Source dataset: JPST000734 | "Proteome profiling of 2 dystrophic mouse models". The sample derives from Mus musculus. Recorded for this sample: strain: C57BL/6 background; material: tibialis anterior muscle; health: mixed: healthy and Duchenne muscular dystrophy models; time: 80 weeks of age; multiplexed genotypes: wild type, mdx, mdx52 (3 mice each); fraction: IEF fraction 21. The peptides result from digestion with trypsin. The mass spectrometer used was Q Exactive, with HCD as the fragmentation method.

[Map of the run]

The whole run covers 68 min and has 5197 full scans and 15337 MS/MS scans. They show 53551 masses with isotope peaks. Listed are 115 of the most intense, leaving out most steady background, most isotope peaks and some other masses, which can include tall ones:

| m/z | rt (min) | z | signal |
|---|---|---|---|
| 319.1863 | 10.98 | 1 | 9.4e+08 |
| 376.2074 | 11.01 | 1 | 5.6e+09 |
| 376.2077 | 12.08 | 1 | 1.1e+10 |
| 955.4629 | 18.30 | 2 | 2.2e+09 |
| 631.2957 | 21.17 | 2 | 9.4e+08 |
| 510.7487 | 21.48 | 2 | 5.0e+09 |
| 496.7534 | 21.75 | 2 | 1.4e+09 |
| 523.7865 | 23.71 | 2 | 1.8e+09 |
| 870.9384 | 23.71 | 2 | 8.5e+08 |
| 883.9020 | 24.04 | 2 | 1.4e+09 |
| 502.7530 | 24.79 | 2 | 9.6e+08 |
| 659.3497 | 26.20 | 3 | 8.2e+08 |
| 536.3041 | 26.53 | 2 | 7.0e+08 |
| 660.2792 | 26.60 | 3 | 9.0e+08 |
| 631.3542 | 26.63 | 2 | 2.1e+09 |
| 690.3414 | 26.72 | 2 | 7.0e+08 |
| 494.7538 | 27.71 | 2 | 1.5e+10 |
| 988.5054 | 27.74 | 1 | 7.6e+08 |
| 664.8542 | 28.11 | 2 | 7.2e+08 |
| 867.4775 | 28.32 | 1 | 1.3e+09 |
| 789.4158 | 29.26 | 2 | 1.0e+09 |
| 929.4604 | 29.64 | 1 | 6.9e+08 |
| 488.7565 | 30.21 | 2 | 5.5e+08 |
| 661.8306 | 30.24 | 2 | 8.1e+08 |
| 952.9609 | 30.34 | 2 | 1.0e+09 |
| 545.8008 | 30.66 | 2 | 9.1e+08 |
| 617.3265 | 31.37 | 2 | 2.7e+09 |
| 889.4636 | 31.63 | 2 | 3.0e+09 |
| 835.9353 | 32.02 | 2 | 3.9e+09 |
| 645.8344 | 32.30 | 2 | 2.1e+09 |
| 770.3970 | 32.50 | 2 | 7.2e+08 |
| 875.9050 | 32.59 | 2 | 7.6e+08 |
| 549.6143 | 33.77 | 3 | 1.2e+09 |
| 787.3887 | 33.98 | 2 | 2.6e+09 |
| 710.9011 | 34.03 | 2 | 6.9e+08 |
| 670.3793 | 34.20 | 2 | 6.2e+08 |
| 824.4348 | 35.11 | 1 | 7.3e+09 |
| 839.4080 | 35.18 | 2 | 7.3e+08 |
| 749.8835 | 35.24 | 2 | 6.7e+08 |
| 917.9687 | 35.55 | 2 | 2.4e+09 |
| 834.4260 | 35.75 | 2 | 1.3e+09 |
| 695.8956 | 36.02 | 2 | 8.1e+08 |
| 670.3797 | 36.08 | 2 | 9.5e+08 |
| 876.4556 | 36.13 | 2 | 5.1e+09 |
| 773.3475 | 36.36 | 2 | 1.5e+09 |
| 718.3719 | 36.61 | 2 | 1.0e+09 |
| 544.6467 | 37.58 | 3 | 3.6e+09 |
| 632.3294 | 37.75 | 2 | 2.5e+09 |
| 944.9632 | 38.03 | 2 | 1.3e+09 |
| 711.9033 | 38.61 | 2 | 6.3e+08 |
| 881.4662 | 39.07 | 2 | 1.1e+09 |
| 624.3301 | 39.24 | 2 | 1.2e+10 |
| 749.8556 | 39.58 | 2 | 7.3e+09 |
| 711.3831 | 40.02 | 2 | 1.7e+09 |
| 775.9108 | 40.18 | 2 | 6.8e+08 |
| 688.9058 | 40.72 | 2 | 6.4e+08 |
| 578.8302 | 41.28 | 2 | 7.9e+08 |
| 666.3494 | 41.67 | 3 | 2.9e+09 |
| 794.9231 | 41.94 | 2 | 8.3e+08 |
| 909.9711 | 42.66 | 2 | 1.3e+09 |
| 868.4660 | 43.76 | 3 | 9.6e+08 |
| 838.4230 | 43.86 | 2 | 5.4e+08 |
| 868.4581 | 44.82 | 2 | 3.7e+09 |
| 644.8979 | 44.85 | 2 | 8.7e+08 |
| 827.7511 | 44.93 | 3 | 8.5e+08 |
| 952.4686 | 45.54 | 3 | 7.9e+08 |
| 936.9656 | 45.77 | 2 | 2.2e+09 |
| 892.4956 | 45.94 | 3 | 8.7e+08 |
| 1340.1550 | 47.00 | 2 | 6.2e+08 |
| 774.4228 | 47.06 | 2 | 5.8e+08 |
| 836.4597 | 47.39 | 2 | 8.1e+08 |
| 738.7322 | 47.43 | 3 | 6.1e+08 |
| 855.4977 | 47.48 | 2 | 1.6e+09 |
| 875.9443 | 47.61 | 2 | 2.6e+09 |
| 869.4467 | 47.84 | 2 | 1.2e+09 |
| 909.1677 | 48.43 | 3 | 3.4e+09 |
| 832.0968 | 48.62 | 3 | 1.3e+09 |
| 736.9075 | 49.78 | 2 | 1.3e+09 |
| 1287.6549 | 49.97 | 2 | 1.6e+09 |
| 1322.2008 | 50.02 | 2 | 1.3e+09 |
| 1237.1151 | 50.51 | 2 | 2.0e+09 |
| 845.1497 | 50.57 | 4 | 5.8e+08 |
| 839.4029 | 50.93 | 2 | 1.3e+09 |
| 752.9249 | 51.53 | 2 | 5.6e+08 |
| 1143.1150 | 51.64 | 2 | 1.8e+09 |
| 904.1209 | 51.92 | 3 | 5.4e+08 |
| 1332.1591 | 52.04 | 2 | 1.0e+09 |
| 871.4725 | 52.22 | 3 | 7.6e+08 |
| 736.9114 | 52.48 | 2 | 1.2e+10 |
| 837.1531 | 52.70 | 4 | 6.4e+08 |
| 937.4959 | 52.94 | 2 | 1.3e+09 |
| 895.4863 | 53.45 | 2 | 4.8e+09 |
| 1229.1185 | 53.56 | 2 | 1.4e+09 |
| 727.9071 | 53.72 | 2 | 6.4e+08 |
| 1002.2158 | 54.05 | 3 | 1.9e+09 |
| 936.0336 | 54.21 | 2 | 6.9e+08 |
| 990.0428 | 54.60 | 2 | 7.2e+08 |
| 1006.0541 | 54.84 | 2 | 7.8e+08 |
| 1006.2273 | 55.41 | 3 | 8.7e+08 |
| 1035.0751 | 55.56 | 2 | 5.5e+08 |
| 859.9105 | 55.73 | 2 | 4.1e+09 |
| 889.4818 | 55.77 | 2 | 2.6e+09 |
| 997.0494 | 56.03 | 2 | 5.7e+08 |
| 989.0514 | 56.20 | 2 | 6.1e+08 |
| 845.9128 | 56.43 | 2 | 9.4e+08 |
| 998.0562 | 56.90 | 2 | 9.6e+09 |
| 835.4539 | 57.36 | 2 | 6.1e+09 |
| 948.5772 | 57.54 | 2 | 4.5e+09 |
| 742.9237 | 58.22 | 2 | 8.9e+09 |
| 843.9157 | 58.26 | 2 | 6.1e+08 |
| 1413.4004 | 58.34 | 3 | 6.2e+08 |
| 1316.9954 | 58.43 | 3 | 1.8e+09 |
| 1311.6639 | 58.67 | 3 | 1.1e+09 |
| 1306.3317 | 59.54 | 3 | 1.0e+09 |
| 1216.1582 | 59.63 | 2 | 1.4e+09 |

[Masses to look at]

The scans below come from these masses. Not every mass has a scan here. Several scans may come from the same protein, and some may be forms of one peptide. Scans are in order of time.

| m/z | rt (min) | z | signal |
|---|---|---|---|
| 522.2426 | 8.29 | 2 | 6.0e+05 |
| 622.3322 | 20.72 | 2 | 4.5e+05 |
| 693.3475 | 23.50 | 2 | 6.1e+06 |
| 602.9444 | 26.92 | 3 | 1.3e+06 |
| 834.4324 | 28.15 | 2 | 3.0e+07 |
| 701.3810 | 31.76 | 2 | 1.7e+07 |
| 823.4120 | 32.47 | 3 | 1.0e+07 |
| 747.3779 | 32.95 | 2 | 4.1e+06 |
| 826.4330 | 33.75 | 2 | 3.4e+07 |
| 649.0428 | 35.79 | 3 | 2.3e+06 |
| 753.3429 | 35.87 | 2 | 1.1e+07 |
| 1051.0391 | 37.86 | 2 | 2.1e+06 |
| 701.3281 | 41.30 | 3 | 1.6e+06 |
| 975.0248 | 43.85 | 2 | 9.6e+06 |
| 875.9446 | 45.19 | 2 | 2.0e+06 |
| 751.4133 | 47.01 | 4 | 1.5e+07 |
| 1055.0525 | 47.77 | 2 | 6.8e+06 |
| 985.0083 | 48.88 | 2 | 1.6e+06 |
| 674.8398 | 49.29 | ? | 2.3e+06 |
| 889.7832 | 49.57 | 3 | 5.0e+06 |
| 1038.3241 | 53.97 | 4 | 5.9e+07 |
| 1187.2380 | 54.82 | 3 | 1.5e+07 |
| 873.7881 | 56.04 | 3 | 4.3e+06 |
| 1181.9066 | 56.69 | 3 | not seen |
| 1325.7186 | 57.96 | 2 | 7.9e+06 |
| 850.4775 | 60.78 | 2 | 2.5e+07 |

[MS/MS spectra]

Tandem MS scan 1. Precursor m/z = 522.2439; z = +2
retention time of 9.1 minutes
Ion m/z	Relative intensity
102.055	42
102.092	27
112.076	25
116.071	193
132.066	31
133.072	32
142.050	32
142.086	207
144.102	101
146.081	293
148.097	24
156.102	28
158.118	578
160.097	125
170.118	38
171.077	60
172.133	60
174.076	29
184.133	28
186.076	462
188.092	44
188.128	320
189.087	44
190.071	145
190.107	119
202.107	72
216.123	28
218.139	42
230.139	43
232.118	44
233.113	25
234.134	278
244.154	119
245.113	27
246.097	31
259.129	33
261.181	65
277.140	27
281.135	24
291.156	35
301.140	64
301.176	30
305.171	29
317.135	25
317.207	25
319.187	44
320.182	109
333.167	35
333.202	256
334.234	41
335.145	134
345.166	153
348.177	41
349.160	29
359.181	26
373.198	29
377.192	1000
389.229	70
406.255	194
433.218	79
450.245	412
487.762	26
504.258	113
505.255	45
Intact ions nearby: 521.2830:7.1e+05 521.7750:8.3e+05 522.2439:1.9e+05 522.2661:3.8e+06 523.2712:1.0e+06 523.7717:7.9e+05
Peak assignments: none made
Call: unknown

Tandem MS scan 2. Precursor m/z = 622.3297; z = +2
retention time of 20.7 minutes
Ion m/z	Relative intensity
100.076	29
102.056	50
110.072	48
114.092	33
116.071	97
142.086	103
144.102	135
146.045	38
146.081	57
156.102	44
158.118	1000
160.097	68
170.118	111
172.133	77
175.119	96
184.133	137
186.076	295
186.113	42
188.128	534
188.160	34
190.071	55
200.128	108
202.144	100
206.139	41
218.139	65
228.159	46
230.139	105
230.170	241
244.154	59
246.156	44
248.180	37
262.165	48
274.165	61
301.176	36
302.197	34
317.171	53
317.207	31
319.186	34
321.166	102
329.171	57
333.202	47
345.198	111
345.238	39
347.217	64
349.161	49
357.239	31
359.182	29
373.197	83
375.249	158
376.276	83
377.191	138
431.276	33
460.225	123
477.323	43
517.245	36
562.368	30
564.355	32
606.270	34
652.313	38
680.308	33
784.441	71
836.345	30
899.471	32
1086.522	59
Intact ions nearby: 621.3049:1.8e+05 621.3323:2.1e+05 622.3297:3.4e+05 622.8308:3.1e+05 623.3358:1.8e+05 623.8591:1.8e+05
Peak assignments:
376.276: y(1) +K(+229.16)
477.323: y(2) +T
564.355: y(3) +S
784.441: y(5) +GY
899.471: y(6) +D
345.198: b(1) +(+229.16)-D
460.225: b(2) +D
517.245: b(3) +G
680.308: b(4) +Y
652.313: a(4)
230.170: cleaved tag
Call: (+229.16)-DDGYSTK(+229.16) [probable, 90%]
Protein: RNA-binding motif protein, X chromosome (Rbmx, Q9WV02) (or a close relative)

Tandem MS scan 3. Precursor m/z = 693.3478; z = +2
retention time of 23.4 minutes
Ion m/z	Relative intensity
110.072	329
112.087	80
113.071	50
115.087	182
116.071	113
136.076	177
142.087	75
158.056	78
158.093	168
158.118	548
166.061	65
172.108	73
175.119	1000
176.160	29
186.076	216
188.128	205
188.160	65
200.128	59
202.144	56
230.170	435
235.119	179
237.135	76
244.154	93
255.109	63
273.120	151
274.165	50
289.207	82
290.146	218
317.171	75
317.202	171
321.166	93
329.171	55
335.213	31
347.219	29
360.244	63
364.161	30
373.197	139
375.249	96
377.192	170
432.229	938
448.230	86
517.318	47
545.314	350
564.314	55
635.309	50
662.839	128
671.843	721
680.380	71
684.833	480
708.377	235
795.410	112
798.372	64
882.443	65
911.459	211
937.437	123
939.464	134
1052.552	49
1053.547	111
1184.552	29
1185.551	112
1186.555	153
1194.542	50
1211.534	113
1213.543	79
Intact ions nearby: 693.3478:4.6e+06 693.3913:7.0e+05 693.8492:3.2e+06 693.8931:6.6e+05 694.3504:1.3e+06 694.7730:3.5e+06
Peak assignments:
175.119: y(1) +R
290.146: y(2) +D
317.202: b(1) +(+229.16)-S
432.229: b(2) +D
545.314: b(3) +L
708.377: b(4) +Y
795.410: b(5) +S
882.443: b(6) +S
939.464: b(7) +G
158.093: y(1)-NH3
273.120: y(2)-NH3
937.437: y(8)-NH3
1194.542: b(9)-NH3
289.207: a(1)
517.318: a(3)
680.380: a(4)
684.833: prec-NH3++
112.087: immonium R-NH3
136.076: immonium Y
230.170: cleaved tag
Call: (+229.16)-SDLYSSGR(+0.98)DR [probable, 85%]
Protein: RNA-binding motif protein, X chromosome (Rbmx, Q9WV02) (or a close relative)

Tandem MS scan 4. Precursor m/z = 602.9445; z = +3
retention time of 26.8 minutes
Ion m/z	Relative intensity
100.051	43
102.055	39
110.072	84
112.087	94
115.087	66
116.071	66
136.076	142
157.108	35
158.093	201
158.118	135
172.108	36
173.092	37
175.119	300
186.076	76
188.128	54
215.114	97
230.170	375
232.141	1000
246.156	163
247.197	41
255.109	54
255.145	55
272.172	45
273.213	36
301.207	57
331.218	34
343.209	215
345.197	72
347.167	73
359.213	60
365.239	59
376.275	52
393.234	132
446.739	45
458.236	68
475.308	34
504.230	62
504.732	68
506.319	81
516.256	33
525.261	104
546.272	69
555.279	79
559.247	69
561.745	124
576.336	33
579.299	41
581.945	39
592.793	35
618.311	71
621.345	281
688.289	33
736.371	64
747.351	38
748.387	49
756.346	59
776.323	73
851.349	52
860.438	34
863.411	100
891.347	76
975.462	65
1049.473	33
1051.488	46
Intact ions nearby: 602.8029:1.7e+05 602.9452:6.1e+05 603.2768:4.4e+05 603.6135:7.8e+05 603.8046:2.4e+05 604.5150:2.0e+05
Peak assignments:
175.119: y(1) +R
232.141: y(2) +G
347.167: y(3) +D
393.234: b(1) +(+229.16)-Y
506.319: b(2) +L
621.345: b(3) +D
736.371: b(4) +D
446.739: b(5)++ +R
592.793: b(7)++ +YE
157.108: y(1)-H2O
158.093: y(1)-NH3
215.114: y(2)-NH3
559.247: y(5)-CH4SO
688.289: y(6)-CH4SO
851.349: y(7)-CH4SO
365.239: a(1)
102.055: immonium E
112.087: immonium R-NH3
136.076: immonium Y
230.170: cleaved tag
Call: (+229.16)-YLDDRYEM(+15.99)EDGR [confident, 99%]
Protein: Adenylate cyclase type 9 (Adcy9, P51830)

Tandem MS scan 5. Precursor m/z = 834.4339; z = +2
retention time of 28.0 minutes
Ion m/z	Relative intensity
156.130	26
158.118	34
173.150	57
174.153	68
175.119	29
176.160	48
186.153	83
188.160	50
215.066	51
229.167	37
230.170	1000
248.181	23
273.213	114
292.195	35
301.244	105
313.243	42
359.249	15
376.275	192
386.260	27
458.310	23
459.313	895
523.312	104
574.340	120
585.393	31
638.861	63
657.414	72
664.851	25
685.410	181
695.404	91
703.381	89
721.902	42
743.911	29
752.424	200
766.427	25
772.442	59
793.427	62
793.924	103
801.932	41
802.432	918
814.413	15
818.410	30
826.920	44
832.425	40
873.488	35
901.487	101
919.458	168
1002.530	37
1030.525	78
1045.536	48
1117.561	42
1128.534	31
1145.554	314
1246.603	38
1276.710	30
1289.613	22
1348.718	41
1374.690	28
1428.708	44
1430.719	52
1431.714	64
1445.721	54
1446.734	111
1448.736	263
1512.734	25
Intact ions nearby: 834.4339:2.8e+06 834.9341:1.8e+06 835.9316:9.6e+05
Peak assignments:
376.275: y(1) +K(+229.16)
523.312: y(2) +M(+15.99)
685.410: b(3) +(+229.16)-NLK(+100.02)
772.442: b(4) +S
901.487: b(5) +E
1030.525: b(6) +E
1145.554: b(7) +D
359.249: y(1)-NH3
459.313: y(2)-CH4SO
574.340: y(3)-CH4SO
703.381: y(4)-CH4SO
832.425: y(5)-CH4SO
919.458: y(6)-CH4SO
1128.534: b(7)-NH3
657.414: a(3)
873.488: a(5)
1002.530: a(6)
1117.561: a(7)
802.432: prec-CH4SO++
230.170: cleaved tag
Call: (+229.16)-NLK(+100.02)SEEDM(+15.99)K(+229.16) [probable, 90%]
Protein: Myoglobin (Mb, P04247)

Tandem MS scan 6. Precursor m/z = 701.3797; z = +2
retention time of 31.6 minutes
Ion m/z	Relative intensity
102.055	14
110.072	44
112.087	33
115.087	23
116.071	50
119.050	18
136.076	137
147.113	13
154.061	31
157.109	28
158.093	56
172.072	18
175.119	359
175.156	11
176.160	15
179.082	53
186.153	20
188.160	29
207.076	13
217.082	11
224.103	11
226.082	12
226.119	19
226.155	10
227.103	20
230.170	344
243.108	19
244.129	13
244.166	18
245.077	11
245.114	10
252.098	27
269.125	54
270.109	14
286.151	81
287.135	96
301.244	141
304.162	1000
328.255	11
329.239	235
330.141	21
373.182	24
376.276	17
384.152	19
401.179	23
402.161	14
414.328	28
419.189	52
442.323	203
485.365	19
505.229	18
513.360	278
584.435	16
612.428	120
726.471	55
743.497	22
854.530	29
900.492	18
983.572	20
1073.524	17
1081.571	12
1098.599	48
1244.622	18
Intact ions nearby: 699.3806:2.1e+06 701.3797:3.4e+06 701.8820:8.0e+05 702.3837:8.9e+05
Peak assignments:
175.119: y(1) +R
304.162: y(2) +E
419.189: y(3) +N(+0.98)
1073.524: y(9)
329.239: b(1) +(+229.16)-V
442.323: b(2) +L
513.360: b(3) +A
612.428: b(4) +V
726.471: b(5) +N
854.530: b(6) +Q
983.572: b(7) +E
1098.599: b(8) +N(+0.98)
157.109: y(1)-H2O
158.093: y(1)-NH3
286.151: y(2)-H2O
287.135: y(2)-NH3
401.179: y(3)-H2O
402.161: y(3)-NH3
1081.571: b(8)-NH3
301.244: a(1)
414.328: a(2)
485.365: a(3)
584.435: a(4)
217.082: internal EN(+0.98)-CO
243.108: internal NQ
245.077: internal EN(+0.98)
102.055: immonium E
112.087: immonium R-NH3
230.170: cleaved tag
Call: (+229.16)-VLAVNQEN(+0.98)ER [confident, 99%]
Protein: Alpha-actinin-2 (Actn2, Q9JI91)

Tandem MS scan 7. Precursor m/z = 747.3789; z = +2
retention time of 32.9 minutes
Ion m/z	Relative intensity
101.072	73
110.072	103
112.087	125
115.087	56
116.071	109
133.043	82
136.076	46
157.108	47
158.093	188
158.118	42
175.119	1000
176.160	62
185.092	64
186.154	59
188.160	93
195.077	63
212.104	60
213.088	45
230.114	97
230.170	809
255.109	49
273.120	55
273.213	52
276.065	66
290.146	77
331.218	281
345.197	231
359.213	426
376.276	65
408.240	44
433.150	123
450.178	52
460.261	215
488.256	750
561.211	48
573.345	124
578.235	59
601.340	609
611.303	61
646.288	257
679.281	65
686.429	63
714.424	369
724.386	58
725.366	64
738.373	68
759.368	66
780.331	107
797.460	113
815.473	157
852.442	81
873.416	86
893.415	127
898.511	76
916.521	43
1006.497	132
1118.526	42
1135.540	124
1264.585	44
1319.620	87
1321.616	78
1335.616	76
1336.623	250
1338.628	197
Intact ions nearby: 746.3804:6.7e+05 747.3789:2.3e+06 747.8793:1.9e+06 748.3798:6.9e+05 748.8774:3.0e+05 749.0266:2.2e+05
Peak assignments:
175.119: y(1) +R
290.146: y(2) +D
450.178: y(3) +C(+57.02)
578.235: y(4) +Q
679.281: y(5) +T
780.331: y(6) +T
893.415: y(7) +L
1006.497: y(8) +L
1135.540: y(9) +E
359.213: b(1) +(+229.16)-E
488.256: b(2) +E
601.340: b(3) +L
714.424: b(4) +L
815.473: b(5) +T
916.521: b(6) +T
157.108: y(1)-H2O
158.093: y(1)-NH3
273.120: y(2)-NH3
433.150: y(3)-NH3
561.211: y(4)-NH3
797.460: b(5)-H2O
898.511: b(6)-H2O
331.218: a(1)
460.261: a(2)
573.345: a(3)
686.429: a(4)
738.373: prec-H2O++
212.104: internal TQ-H2O
230.114: internal TQ
276.065: internal C(+57.02)D
101.072: immonium Q
112.087: immonium R-NH3
133.043: immonium C(cam)
230.170: cleaved tag
Call: (+229.16)-EELLTTQC(+57.02)DR [confident, 99%]
Protein: Myosin regulatory light chain 11 (Myl11, P97457)

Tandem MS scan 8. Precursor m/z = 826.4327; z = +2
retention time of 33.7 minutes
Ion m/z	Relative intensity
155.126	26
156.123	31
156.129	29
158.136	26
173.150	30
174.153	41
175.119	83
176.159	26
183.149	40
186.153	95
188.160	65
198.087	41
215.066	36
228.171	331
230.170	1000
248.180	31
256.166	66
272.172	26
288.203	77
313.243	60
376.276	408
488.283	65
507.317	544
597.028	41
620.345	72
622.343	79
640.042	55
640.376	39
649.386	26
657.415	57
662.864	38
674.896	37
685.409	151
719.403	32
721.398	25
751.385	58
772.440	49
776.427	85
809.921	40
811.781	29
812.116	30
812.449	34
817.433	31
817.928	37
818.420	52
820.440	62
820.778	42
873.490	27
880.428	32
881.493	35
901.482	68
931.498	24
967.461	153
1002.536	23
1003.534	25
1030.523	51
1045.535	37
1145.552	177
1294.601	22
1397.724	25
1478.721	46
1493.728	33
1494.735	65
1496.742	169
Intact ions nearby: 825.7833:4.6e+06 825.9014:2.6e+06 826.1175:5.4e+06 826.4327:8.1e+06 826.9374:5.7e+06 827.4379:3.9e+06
Compared with scan 5, this peptide measures about 16.00 Da lighter. Shared peaks include scan 5's b(3), b(4), b(5), b(6), b(7) and y(1). Shifted by that mass: that scan's y(2) to 507.317.
Peak assignments:
376.276: y(1) +K(+229.16)
507.317: y(2) +M
622.343: y(3) +D
751.385: y(4) +E
880.428: y(5) +E
967.461: y(6) +S
685.409: b(3) +(+229.16)-NLK(+100.02)
772.440: b(4) +S
901.482: b(5) +E
1030.523: b(6) +E
1145.552: b(7) +D
657.415: a(3)
873.490: a(5)
1002.536: a(6)
817.433: prec-H2O++
817.928: prec-NH3++
230.170: cleaved tag
1003.534: a(6) M+1
Call: (+229.16)-NLK(+100.02)SEEDMK(+229.16) [probable, 90%]
Protein: Myoglobin (Mb, P04247)

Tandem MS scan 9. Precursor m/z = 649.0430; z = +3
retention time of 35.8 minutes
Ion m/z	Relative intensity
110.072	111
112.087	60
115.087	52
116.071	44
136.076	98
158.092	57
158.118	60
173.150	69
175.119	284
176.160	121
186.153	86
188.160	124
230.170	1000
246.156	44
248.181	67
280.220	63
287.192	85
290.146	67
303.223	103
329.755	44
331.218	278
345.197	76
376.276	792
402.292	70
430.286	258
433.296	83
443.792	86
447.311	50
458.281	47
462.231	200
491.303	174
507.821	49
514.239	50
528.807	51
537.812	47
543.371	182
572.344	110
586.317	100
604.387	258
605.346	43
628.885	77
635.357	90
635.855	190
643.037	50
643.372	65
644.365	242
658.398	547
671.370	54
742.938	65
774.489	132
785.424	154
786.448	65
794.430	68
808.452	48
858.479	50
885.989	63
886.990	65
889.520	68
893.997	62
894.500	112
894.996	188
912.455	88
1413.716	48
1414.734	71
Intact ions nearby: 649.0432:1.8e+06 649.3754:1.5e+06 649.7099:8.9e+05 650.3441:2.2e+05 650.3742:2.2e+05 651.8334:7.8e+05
Peak assignments:
376.276: y(1) +K(+229.16)
491.303: y(2) +D
246.156: y(2)++
604.387: y(3) +I
774.489: y(5) +GI
889.520: y(6) +D
644.365: y(9)++ +QNR
331.218: b(1) +(+229.16)-T
430.286: b(2) +V
543.371: b(3) +I
658.398: b(4) +D
528.807: b(7)++ +QNR
586.317: b(8)++ +D
671.370: b(10)++ +GI
785.424: b(12)++ +ID
635.357: y(9)-H2O++
635.855: y(9)-NH3++
303.223: a(1)
402.292: a(2)
643.037: prec-H2O+++
643.372: prec-NH3+++
514.239: internal DQNR
112.087: immonium R-NH3
230.170: cleaved tag
Call: (+229.16)-TVIDQNRDGIIDK(+229.16) [confident, 99%]
Protein: Myosin regulatory light chain 11 (Myl11, P97457)

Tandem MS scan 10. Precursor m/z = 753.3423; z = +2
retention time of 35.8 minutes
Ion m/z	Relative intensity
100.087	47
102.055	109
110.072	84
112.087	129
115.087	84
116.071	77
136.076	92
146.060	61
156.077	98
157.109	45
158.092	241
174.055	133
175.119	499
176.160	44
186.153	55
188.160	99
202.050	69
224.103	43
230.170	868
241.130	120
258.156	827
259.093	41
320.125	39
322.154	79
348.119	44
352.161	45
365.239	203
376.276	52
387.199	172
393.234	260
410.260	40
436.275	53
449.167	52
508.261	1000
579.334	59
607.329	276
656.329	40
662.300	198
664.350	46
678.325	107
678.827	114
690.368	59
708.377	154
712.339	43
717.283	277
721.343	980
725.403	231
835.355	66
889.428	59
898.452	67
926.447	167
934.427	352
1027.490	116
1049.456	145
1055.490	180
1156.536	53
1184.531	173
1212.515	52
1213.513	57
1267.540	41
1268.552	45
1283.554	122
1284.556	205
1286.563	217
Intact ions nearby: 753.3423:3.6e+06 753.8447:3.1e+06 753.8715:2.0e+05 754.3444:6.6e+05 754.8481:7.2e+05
Peak assignments:
175.119: y(1) +R
322.154: y(2) +M(+15.99)
393.234: b(1) +(+229.16)-Y
508.261: b(2) +D
607.329: b(3) +V
708.377: b(4) +T
926.447: b(5) +W(+31.99)
1055.490: b(6) +E
1184.531: b(7) +E
157.109: y(1)-H2O
158.092: y(1)-NH3
258.156: y(2)-CH4SO
387.199: y(3)-CH4SO
835.355: y(6)-CH4SO
934.427: y(7)-CH4SO
1049.456: y(8)-CH4SO
690.368: b(4)-H2O
365.239: a(1)
579.334: a(3)
898.452: a(5)
1027.490: a(6)
1156.536: a(7)
721.343: prec-CH4SO++
449.167: internal TW(+31.99)E
102.055: immonium E
112.087: immonium R-NH3
136.076: immonium Y
230.170: cleaved tag
Call: (+229.16)-YDVTW(+31.99)EEM(+15.99)R [probable, 90%]
Protein: ER membrane protein complex subunit 2 (Emc2, Q9CRD2)

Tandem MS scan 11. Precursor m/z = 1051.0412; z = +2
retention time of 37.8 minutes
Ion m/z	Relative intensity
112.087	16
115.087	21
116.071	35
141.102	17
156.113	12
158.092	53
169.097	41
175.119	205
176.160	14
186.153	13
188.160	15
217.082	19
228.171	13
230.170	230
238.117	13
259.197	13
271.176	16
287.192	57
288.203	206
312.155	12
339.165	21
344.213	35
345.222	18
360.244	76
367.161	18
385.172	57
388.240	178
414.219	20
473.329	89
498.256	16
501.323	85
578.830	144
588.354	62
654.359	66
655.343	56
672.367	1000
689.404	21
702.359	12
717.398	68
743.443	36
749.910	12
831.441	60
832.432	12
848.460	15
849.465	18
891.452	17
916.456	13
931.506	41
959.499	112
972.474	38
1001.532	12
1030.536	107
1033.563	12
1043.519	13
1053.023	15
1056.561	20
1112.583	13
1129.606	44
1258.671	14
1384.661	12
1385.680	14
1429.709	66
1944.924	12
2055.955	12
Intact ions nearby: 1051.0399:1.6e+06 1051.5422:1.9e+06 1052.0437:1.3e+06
Peak assignments:
175.119: y(1) +R
288.203: y(2) +L
672.367: y(6)
972.474: y(10)
287.192: b(1) +(+229.16)-G
388.240: b(2) +T
501.323: b(3) +I
588.354: b(4) +S
717.398: b(5) +E
831.441: b(6) +N
959.499: b(7) +Q
1030.536: b(8) +A
1129.606: b(9) +V
1429.709: b(13)
158.092: y(1)-NH3
271.176: y(2)-NH3
654.359: y(6)-H2O
655.343: y(6)-NH3
1112.583: b(9)-NH3
259.197: a(1)
360.244: a(2)
473.329: a(3)
689.404: a(5)
931.506: a(7)
141.102: internal PA-CO
169.097: internal PA
217.082: internal SE
385.172: internal PASE
498.256: internal PASEL
112.087: immonium R-NH3
230.170: cleaved tag
Call: (+229.16)-GTISENQAVGAGDPASELR [confident, 99%]
Protein: dCTP pyrophosphatase 1 (Dctpp1, Q9QY93)

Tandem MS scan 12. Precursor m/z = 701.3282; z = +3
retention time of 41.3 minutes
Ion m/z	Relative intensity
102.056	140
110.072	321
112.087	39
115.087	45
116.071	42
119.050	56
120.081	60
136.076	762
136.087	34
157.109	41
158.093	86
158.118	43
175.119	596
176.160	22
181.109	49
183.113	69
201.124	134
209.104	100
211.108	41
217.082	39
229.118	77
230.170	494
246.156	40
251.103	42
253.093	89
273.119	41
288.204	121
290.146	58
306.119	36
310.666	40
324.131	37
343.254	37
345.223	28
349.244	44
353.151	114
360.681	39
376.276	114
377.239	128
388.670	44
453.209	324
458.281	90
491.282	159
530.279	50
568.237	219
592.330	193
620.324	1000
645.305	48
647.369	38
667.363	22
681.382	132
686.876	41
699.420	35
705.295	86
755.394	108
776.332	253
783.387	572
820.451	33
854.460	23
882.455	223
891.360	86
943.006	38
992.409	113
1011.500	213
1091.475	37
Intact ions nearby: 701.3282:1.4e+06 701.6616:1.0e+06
Peak assignments:
175.119: y(1) +R
290.146: y(2) +D
453.209: y(3) +Y
568.237: y(4) +D
705.295: y(5) +H
353.151: y(5)++
776.332: y(6) +A
388.670: y(6)++
891.360: y(7) +D
992.409: y(8) +T
1091.475: y(9) +V
377.239: b(1) +(+229.16)-F
491.282: b(2) +N
620.324: b(3) +E
783.387: b(4) +Y
882.455: b(5) +V
1011.500: b(6) +E
157.109: y(1)-H2O
158.093: y(1)-NH3
273.119: y(2)-NH3
349.244: a(1)
592.330: a(3)
755.394: a(4)
854.460: a(5)
181.109: internal AH-CO
183.113: internal VT-H2O
201.124: internal VT
209.104: internal AH
211.108: internal VE-H2O
217.082: internal TD
229.118: internal VE
253.093: internal HD
324.131: internal DAH
102.056: immonium E
110.072: immonium H
112.087: immonium R-NH3
120.081: immonium F
136.076: immonium Y
230.170: cleaved tag
Call: (+229.16)-FNEYVEVTDAHDYDR [confident, 99%]
Protein: Phosphatase and actin regulator 4 (Phactr4, Q501J7)

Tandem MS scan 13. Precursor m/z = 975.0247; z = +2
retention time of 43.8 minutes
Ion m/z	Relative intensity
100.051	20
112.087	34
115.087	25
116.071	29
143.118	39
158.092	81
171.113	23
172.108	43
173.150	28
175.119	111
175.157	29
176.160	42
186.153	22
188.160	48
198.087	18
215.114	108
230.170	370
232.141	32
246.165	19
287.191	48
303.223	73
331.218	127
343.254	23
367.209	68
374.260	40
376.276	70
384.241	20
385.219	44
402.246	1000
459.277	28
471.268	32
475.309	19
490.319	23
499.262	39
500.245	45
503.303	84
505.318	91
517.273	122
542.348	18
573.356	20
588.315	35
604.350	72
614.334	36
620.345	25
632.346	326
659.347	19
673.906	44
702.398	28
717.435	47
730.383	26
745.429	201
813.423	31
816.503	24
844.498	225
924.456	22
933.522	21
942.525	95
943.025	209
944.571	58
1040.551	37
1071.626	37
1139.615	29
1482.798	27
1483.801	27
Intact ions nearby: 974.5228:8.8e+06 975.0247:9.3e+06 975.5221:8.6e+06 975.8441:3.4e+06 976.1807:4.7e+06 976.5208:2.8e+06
Peak assignments:
175.119: y(1) +R
232.141: y(2) +G
402.246: y(4) +GI
517.273: y(5) +N(+0.98)
588.315: y(6) +A
659.347: y(7) +A
730.383: y(8) +A
331.218: b(1) +(+229.16)-T
503.303: b(3) +AT
632.346: b(4) +E
745.429: b(5) +I
844.498: b(6) +V
1071.626: b(8) +VQ
158.092: y(1)-NH3
215.114: y(2)-NH3
385.219: y(4)-NH3
500.245: y(5)-NH3
813.423: y(9)-CH4SO
1040.551: y(11)-CH4SO
1139.615: y(12)-CH4SO
1482.798: y(15)-CH4SO
384.241: b(2)-H2O
614.334: b(4)-H2O
303.223: a(1)
374.260: a(2)
475.309: a(3)
604.350: a(4)
717.435: a(5)
816.503: a(6)
942.525: prec-CH4SO++
143.118: internal GI-CO
171.113: internal GI
112.087: immonium R-NH3
230.170: cleaved tag
943.025: prec-CH4SO++ M+1
1483.801: y(15)-CH4SO M+1
Call: (+229.16)-TATEIVVQM(+15.99)AAAN(+0.98)GIGR picked at isotope +1 [probable, 90%]
Protein: Phosphoglucomutase-like protein 5 (Pgm5, Q8BZF8)

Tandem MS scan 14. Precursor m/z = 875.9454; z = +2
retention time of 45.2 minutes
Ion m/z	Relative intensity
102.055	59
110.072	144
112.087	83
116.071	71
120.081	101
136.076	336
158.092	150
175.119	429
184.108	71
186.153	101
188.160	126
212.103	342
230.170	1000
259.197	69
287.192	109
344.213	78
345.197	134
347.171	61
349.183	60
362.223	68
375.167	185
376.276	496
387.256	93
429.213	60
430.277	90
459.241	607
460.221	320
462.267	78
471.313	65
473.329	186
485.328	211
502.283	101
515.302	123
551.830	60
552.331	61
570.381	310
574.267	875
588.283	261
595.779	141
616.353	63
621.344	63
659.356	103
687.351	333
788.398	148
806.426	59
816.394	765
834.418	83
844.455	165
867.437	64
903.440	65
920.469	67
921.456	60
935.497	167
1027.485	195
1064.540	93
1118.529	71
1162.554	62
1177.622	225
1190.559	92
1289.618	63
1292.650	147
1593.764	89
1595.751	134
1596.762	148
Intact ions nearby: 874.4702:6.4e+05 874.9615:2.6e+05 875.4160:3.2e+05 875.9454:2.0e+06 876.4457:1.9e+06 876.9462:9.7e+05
Peak assignments: none made
Call: no confident match

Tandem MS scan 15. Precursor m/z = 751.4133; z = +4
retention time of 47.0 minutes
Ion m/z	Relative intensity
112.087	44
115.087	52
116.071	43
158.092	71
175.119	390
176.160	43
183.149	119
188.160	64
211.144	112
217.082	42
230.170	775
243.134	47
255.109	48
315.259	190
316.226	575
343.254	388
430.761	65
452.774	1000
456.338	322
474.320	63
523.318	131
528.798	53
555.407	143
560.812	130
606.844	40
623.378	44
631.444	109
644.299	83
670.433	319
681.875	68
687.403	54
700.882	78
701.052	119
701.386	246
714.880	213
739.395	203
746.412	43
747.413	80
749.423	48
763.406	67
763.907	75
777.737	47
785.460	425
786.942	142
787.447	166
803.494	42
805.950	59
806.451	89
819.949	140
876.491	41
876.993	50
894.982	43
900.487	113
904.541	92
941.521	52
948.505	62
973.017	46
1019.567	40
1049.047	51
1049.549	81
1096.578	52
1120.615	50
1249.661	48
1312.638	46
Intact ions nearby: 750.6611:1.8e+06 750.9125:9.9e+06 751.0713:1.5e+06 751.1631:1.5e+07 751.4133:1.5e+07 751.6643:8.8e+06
Peak assignments:
175.119: y(1) +R
631.444: y(3) +K(+229.16)V
316.226: y(3)++
803.494: y(5) +GD
904.541: y(6) +T
452.774: y(6)++
1019.567: y(7) +D
1120.615: y(8) +T
560.812: y(8)++
1249.661: y(9) +E
681.875: y(10)++ +L
786.942: y(12)++ +PL
894.982: y(14)++ +SE
973.017: y(16)++ +GV
701.052: y(17)+++ +R
739.395: y(18)+++ +D
777.737: y(19)+++ +D
343.254: b(1) +(+229.16)-L
456.338: b(2) +L
555.407: b(3) +V
670.433: b(4) +D
785.460: b(5) +D
900.487: b(6) +D
528.798: b(7)++ +R
606.844: b(9)++ +GV
714.880: b(11)++ +SE
763.406: b(12)++ +P
819.949: b(13)++ +L
876.491: b(14)++ +L
1049.047: b(17)++ +ETD
158.092: y(1)-NH3
1096.578: b(8)-NH3
315.259: a(1)
746.412: prec-H2O++++
183.149: internal PL-CO
211.144: internal PL
217.082: internal SE
243.134: internal LE
112.087: immonium R-NH3
230.170: cleaved tag
701.386: y(17)+++ M+1
763.907: b(12)++ M+1
787.447: y(12)++ M+1
876.993: b(14)++ M+1
1049.549: b(17)++ M+1
Call: (+229.16)-LLVDDDRGVSEPLLETDTGDK(+229.16)VR picked at isotope +2 [confident, 99%]
Protein: Lysosomal alpha-mannosidase (Man2b1, O09159)

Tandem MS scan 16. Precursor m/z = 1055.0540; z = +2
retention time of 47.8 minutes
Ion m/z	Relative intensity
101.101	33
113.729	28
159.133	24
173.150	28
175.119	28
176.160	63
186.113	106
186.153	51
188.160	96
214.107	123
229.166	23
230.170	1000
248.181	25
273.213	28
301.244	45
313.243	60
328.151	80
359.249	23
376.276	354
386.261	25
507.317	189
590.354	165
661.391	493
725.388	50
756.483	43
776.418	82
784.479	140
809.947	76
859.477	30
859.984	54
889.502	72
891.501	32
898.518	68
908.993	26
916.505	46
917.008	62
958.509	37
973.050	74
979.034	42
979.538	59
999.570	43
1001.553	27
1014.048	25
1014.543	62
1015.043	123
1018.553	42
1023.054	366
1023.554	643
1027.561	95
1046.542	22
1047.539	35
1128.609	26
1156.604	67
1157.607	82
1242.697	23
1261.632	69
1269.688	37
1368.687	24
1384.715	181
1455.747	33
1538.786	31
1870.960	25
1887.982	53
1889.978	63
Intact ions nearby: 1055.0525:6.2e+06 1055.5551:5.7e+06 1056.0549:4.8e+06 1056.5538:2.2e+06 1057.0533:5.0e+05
Peak assignments:
376.276: y(1) +K(+229.16)
507.317: y(2) +M
725.388: y(4) +AM(+15.99)
784.479: b(4)
898.518: b(5) +N
1027.561: b(6) +E
1156.604: b(7) +E
1269.688: b(8) +L
1384.715: b(9) +D
1455.747: b(10) +A
359.249: y(1)-NH3
590.354: y(3)-CH4SO
661.391: y(4)-CH4SO
776.418: y(5)-CH4SO
889.502: y(6)-CH4SO
1261.632: y(9)-CH4SO
1538.786: b(11)-CH4SO
756.483: a(4)
999.570: a(6)
1128.609: a(7)
1023.054: prec-CH4SO++
1046.542: prec-NH3++
230.170: cleaved tag
1023.554: prec-CH4SO++ M+1
1157.607: b(7) M+1
Call: (+229.16)-LNVK(+100.02)NEELDAM(+15.99)MK(+229.16) [probable, 90%]
Protein: Myosin regulatory light chain 11 (Myl11, P97457)

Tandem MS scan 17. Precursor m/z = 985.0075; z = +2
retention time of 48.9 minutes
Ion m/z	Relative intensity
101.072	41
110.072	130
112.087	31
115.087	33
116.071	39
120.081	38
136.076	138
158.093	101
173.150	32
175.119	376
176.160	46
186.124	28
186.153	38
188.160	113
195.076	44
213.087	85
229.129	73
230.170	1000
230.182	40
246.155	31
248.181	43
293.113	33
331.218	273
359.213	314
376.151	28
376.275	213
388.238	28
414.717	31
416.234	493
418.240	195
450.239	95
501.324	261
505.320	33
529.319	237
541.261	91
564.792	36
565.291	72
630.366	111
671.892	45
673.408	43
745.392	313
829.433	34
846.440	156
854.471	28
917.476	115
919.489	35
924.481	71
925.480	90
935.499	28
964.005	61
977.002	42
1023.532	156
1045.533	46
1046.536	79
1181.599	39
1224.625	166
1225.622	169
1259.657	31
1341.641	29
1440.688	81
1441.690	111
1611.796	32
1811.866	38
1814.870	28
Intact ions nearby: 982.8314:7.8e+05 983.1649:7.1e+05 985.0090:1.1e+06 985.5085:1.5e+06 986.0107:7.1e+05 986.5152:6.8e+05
Peak assignments:
175.119: y(1) +R
246.155: y(2) +A
418.240: y(4) +TA
924.481: y(8)
1224.625: y(11) +TAQ
1440.688: y(13) +TD
359.213: b(1) +(+229.16)-E
416.234: b(2) +G
529.319: b(3) +I
630.366: b(4) +T
745.392: b(5) +D
846.440: b(6) +T
917.476: b(7) +A
1045.533: b(8) +Q
1259.657: b(10) +TI
158.093: y(1)-NH3
229.129: y(2)-NH3
331.218: a(1)
388.238: a(2)
501.324: a(3)
293.113: internal YE
101.072: immonium Q
112.087: immonium R-NH3
136.076: immonium Y
230.170: cleaved tag
1225.622: y(11) M+1
1441.690: y(13) M+1
Call: (+229.16)-EGITDTAQTIYETAAR [confident, 99%]
Protein: Autophagy-related protein 2 homolog B (Atg2b, Q80XK6)

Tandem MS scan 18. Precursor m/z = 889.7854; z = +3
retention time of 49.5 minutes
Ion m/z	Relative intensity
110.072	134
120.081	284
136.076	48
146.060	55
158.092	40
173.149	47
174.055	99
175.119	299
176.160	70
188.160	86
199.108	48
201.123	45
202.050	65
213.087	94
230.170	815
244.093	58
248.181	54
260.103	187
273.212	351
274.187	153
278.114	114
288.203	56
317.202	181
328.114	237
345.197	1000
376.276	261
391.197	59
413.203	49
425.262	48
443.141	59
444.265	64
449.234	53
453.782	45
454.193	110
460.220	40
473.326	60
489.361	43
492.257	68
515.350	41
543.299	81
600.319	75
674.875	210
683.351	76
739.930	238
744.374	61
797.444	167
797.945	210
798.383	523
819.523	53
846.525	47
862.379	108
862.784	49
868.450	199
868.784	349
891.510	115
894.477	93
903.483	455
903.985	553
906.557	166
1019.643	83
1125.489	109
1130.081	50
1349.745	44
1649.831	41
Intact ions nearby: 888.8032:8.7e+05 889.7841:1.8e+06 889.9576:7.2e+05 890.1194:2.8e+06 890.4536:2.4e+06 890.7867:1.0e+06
Peak assignments:
175.119: y(1) +R
819.523: y(5)
906.557: y(6) +S
453.782: y(6)++
1019.643: y(7) +L
739.930: y(10)++ +IW(+31.99)Q
797.444: y(11)++ +D
903.483: y(13)++ +PD
345.197: b(1) +(+229.16)-D
543.299: b(3) +PT
600.319: b(4) +G
862.379: b(6) +M(+15.99)D
158.092: y(1)-NH3
515.350: y(2)-NH3
674.875: y(9)-NH3++
894.477: y(13)-H2O++
798.383: b(6)-CH4SO
1125.489: b(9)-CH4SO
317.202: a(1)
868.450: prec-CH4SO+++
328.114: internal DPD
443.141: internal DPDD
460.220: internal IW(+31.99)Q
230.170: cleaved tag
797.945: y(11)++ M+1
868.784: prec-CH4SO+++ M+1
903.985: y(13)++ M+1
Call: (+229.16)-DPTGM(+15.99)DPDDIW(+31.99)QLSSSLK(+229.16)R [probable, 85%]
Protein: Signal peptidase complex subunit 2 (Spcs2, Q9CYN2)

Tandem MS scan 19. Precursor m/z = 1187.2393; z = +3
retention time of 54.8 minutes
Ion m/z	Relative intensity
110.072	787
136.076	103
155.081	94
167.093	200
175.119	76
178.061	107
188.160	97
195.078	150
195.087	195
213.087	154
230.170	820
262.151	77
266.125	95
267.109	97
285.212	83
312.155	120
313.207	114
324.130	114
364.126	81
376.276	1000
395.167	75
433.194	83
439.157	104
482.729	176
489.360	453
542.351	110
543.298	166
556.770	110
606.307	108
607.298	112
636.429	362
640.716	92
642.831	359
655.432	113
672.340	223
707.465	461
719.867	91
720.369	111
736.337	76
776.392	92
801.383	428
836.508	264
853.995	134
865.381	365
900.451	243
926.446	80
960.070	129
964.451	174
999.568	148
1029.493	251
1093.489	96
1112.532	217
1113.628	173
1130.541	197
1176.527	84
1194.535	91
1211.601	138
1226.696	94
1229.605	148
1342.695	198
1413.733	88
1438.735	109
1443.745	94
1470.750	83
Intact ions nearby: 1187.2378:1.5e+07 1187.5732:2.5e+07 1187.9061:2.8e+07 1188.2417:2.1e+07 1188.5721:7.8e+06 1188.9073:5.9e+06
Peak assignments:
376.276: y(1) +K(+229.16)
489.360: y(2) +L
636.429: y(3) +F
707.465: y(4) +A
836.508: y(5) +E
999.568: y(6) +Y
1226.696: y(8) +IN
1443.745: y(10) +GC(+57.02)
607.298: b(3) +(+229.16)-M(+15.99)TE
736.337: b(4) +E
865.381: b(5) +E
964.451: b(6) +V
1093.489: b(7) +E
1194.535: b(8) +T
543.298: b(3)-CH4SO
672.340: b(4)-CH4SO
801.383: b(5)-CH4SO
900.451: b(6)-CH4SO
1029.493: b(7)-CH4SO
1130.541: b(8)-CH4SO
1176.527: b(8)-H2O
1229.605: b(9)-CH4SO
1342.695: b(10)-CH4SO
1413.733: b(11)-CH4SO
1470.750: b(12)-CH4SO
167.093: internal GH-CO
195.087: internal GH
266.125: internal AGH
267.109: internal HE
324.130: internal GHE
395.167: internal AGHE
439.157: internal GHED
110.072: immonium H
136.076: immonium Y
230.170: cleaved tag
Call: (+229.16)-M(+15.99)TEEEVETVLAGHEDSNGC(+57.02)INYEAFLK(+229.16) [confident, 99%]
Protein: Myosin light chain 6B (Myl6b, Q8CI43)

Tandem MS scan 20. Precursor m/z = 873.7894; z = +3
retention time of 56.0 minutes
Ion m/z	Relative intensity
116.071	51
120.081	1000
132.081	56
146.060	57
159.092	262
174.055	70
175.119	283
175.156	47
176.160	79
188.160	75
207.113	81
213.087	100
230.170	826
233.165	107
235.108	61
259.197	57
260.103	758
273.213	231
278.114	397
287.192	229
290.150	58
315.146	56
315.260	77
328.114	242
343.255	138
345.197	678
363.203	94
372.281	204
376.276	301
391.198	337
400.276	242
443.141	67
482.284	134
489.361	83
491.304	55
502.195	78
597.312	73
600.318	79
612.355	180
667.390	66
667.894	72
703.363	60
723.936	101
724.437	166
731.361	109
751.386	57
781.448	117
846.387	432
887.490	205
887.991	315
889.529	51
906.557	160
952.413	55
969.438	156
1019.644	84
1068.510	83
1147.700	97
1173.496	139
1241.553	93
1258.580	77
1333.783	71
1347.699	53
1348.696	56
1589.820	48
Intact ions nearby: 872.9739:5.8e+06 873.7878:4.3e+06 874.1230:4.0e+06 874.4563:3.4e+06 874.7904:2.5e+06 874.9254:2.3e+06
Relative to scan 18, the neutral mass is about 47.99 Da lighter. The peaks in common include scan 18's b(1), b(4), y(1), y(6) and y(7).
Peak assignments:
175.119: y(1) +R
906.557: y(6)
1019.644: y(7) +L
1147.700: y(8) +Q
1333.783: y(9) +W
667.390: y(9)++
723.936: y(10)++ +I
781.448: y(11)++ +D
887.490: y(13)++ +PD
345.197: b(1) +(+229.16)-D
600.318: b(4) +PTG
731.361: b(5) +M
846.387: b(6) +D
1173.496: b(9) +PDD
889.529: y(6)-NH3
703.363: a(5)
328.114: internal DPD
443.141: internal DPDD
502.195: internal PTGMD
159.092: immonium W
230.170: cleaved tag
667.894: y(9)++ M+1
724.437: y(10)++ M+1
887.991: y(13)++ M+1
Call: (+229.16)-DPTGMDPDDIWQLSSSLK(+229.16)R [confident, 99%]
Protein: Signal peptidase complex subunit 2 (Spcs2, Q9CYN2)

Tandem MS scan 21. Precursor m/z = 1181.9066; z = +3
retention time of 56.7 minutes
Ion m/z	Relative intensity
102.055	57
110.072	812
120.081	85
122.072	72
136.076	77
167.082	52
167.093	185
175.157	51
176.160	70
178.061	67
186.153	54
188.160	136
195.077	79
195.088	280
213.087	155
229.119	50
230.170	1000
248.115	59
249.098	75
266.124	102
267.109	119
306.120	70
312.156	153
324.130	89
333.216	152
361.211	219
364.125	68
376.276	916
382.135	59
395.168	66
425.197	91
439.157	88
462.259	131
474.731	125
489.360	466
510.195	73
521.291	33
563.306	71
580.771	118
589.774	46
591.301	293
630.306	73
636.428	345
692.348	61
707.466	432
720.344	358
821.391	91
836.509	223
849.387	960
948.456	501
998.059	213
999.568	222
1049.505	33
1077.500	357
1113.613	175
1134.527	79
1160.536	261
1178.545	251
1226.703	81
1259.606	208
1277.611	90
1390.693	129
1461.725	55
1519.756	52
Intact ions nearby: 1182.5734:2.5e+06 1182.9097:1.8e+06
Compared with scan 19, the neutral mass is about 16.00 Da lighter. Shared peaks include that scan's y(1), y(2), y(3), y(4), y(5), y(6) and y(8). Moved by the same mass: scan 19's b(3) to 591.301, b(4) to 720.344, b(5) to 849.387, b(6) to 948.456, b(7) to 1077.500.
Peak assignments:
376.276: y(1) +K(+229.16)
489.360: y(2) +L
636.428: y(3) +F
707.466: y(4) +A
836.509: y(5) +E
999.568: y(6) +Y
1113.613: y(7) +N
1226.703: y(8) +I
361.211: b(1) +(+229.16)-M
462.259: b(2) +T
591.301: b(3) +E
720.344: b(4) +E
849.387: b(5) +E
948.456: b(6) +V
1077.500: b(7) +E
1178.545: b(8) +T
1277.611: b(9) +V
1390.693: b(10) +L
1461.725: b(11) +A
1160.536: b(8)-H2O
1259.606: b(9)-H2O
333.216: a(1)
563.306: a(3)
692.348: a(4)
821.391: a(5)
1049.505: a(7)
167.093: internal GH-CO
195.088: internal GH
229.119: internal EV
249.098: internal HE-H2O
266.124: internal AGH
267.109: internal HE
306.120: internal GHE-H2O
324.130: internal GHE
364.125: internal HED-H2O
382.135: internal HED
395.168: internal AGHE
439.157: internal GHED
102.055: immonium E
110.072: immonium H
120.081: immonium F
136.076: immonium Y
230.170: cleaved tag
Call: (+229.16)-MTEEEVETVLAGHEDSNGC(+57.02)INYEAFLK(+229.16) [confident, 99%]
Protein: Myosin light chain 6B (Myl6b, Q8CI43)

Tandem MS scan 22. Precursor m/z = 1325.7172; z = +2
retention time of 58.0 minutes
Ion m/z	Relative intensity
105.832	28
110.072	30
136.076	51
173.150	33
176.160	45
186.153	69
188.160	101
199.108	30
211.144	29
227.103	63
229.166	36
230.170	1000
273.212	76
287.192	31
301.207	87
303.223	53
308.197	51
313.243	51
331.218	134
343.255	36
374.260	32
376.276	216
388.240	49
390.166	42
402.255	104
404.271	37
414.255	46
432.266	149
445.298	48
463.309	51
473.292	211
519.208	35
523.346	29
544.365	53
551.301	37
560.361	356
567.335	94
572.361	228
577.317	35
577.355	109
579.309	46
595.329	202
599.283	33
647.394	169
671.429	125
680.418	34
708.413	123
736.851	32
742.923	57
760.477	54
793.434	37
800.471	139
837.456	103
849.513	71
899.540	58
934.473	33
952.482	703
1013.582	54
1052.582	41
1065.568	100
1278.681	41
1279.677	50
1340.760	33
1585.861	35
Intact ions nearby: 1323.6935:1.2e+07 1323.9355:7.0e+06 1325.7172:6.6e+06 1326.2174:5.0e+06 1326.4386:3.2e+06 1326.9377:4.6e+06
Peak assignments:
376.276: y(1) +K(+229.16)
463.309: y(2) +S
560.361: y(3) +P
647.394: y(4) +S
760.477: y(5) +L
1052.582: y(7) +YE
1278.681: y(9) +PE
1585.861: y(12) +PPL
793.434: y(12)++
331.218: b(1) +(+229.16)-T
432.266: b(2) +T
595.329: b(3) +Y
708.413: b(4) +L
837.456: b(5) +E
952.482: b(6) +D
1065.568: b(7) +L
445.298: y(2)-H2O
414.255: b(2)-H2O
577.317: b(3)-H2O
934.473: b(6)-H2O
303.223: a(1)
404.271: a(2)
567.335: a(3)
680.418: a(4)
199.108: internal PE-CO
211.144: internal LP
227.103: internal PE
308.197: internal LPP
390.166: internal PEY
519.208: internal PEYE
136.076: immonium Y
230.170: cleaved tag
1279.677: y(9) M+1
Call: (+229.16)-TTYLEDLPPLPEYELSPSK(+229.16) [confident, 99%]
Protein: G-rich sequence factor 1 (Grsf1, Q8C5Q4)

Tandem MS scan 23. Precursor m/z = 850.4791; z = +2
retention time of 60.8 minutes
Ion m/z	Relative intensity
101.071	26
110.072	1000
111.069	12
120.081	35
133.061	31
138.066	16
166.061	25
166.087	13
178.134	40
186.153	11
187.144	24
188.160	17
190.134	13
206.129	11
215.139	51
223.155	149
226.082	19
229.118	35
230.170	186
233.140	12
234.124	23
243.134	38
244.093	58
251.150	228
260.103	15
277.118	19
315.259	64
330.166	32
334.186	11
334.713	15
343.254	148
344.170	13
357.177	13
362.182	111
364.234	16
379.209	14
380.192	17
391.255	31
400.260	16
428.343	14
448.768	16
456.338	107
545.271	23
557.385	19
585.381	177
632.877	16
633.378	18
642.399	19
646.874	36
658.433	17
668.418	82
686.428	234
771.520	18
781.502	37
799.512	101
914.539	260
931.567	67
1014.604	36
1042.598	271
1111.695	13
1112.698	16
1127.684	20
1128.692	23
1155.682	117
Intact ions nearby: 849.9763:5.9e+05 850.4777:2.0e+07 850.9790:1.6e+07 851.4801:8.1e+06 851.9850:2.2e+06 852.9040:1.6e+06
Peak assignments:
166.087: y(1) +F
545.271: y(4) +HLE
343.254: b(1) +(+229.16)-L
456.338: b(2) +L
585.381: b(3) +E
686.428: b(4) +T
799.512: b(5) +I
914.539: b(6) +D
1042.598: b(7) +Q
1155.682: b(8) +L
646.874: b(9)++ +H
277.118: y(2)-H2O
668.418: b(4)-H2O
781.502: b(5)-H2O
315.259: a(1)
428.343: a(2)
557.385: a(3)
658.433: a(4)
771.520: a(5)
1014.604: a(7)
1127.684: a(8)
187.144: internal TI-CO
215.139: internal TI
223.155: internal LH-CO
229.118: internal ID
243.134: internal LE
244.093: internal DQ
251.150: internal LH
330.166: internal TID
357.177: internal IDQ
362.182: internal HLE-H2O
364.234: internal LHL
379.209: internal QLH
380.192: internal HLE
101.071: immonium Q
110.072: immonium H
120.081: immonium F
230.170: cleaved tag
1128.692: a(8) M+1
Call: (+229.16)-LLETIDQLHLEF [confident, 99%]
Protein: Alpha-actinin-2 (Actn2, Q9JI91)

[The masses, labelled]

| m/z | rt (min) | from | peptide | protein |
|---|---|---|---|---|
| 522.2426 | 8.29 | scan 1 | unlabelled | - |
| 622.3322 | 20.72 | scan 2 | (+229.16)-DDGYSTK(+229.16) | Rbmx (or a close relative) |
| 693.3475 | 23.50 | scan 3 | (+229.16)-SDLYSSGR(+0.98)DR | Rbmx (or a close relative) |
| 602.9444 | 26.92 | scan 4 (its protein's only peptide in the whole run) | (+229.16)-YLDDRYEM(+15.99)EDGR | Adcy9 (rests on one peptide) |
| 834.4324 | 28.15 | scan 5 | (+229.16)-NLK(+100.02)SEEDM(+15.99)K(+229.16) | Mb |
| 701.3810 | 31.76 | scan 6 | (+229.16)-VLAVNQEN(+0.98)ER | Actn2 |
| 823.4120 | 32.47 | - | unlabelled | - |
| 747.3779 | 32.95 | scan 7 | (+229.16)-EELLTTQC(+57.02)DR | Myl11 |
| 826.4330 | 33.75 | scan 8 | (+229.16)-NLK(+100.02)SEEDMK(+229.16) | Mb |
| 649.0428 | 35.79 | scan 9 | (+229.16)-TVIDQNRDGIIDK(+229.16) | Myl11 |
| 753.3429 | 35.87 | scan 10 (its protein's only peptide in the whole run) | (+229.16)-YDVTW(+31.99)EEM(+15.99)R | Emc2 (rests on one peptide) |
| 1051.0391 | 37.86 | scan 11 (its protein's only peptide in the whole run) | (+229.16)-GTISENQAVGAGDPASELR | Dctpp1 (rests on one peptide) |
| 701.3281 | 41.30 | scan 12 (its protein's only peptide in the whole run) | (+229.16)-FNEYVEVTDAHDYDR | Phactr4 (rests on one peptide) |
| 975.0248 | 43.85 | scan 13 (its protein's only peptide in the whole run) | (+229.16)-TATEIVVQM(+15.99)AAAN(+0.98)GIGR picked at isotope +1 | Pgm5 (rests on one peptide) |
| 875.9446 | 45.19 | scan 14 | unlabelled | - |
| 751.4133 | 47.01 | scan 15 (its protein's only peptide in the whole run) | (+229.16)-LLVDDDRGVSEPLLETDTGDK(+229.16)VR picked at isotope +2 | Man2b1 (rests on one peptide) |
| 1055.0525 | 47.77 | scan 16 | (+229.16)-LNVK(+100.02)NEELDAM(+15.99)MK(+229.16) | Myl11 |
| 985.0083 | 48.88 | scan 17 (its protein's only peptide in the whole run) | (+229.16)-EGITDTAQTIYETAAR | Atg2b (rests on one peptide) |
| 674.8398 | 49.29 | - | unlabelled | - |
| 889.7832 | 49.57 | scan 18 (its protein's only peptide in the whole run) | (+229.16)-DPTGM(+15.99)DPDDIW(+31.99)QLSSSLK(+229.16)R | Spcs2 (rests on one peptide) |
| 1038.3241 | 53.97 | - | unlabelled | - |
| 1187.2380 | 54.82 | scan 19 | (+229.16)-M(+15.99)TEEEVETVLAGHEDSNGC(+57.02)INYEAFLK(+229.16) | Myl6b |
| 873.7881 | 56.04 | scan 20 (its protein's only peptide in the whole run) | (+229.16)-DPTGMDPDDIWQLSSSLK(+229.16)R | Spcs2 (rests on one peptide) |
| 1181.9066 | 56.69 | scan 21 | (+229.16)-MTEEEVETVLAGHEDSNGC(+57.02)INYEAFLK(+229.16) | Myl6b |
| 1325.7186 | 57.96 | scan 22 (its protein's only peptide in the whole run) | (+229.16)-TTYLEDLPPLPEYELSPSK(+229.16) | Grsf1 (rests on one peptide) |
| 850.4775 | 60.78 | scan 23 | (+229.16)-LLETIDQLHLEF | Actn2 |

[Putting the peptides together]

- Scans 2 and 3: 2 peptides of RNA-binding motif protein, X chromosome (Rbmx, Q9WV02). These scans cover residues 211-217 and 332-341 of its 391 residues. Each could also come from a close relative.
- Scans 6 and 23: 2 peptides of Alpha-actinin-2 (Actn2, Q9JI91). These scans cover residues 272-281 and 510-521 of its 894 residues.
- Scans 7, 9 and 16: 3 peptides of Myosin regulatory light chain 11 (Myl11, P97457). These scans cover residues 35-47, 60-72 and 121-130 of its 169 residues.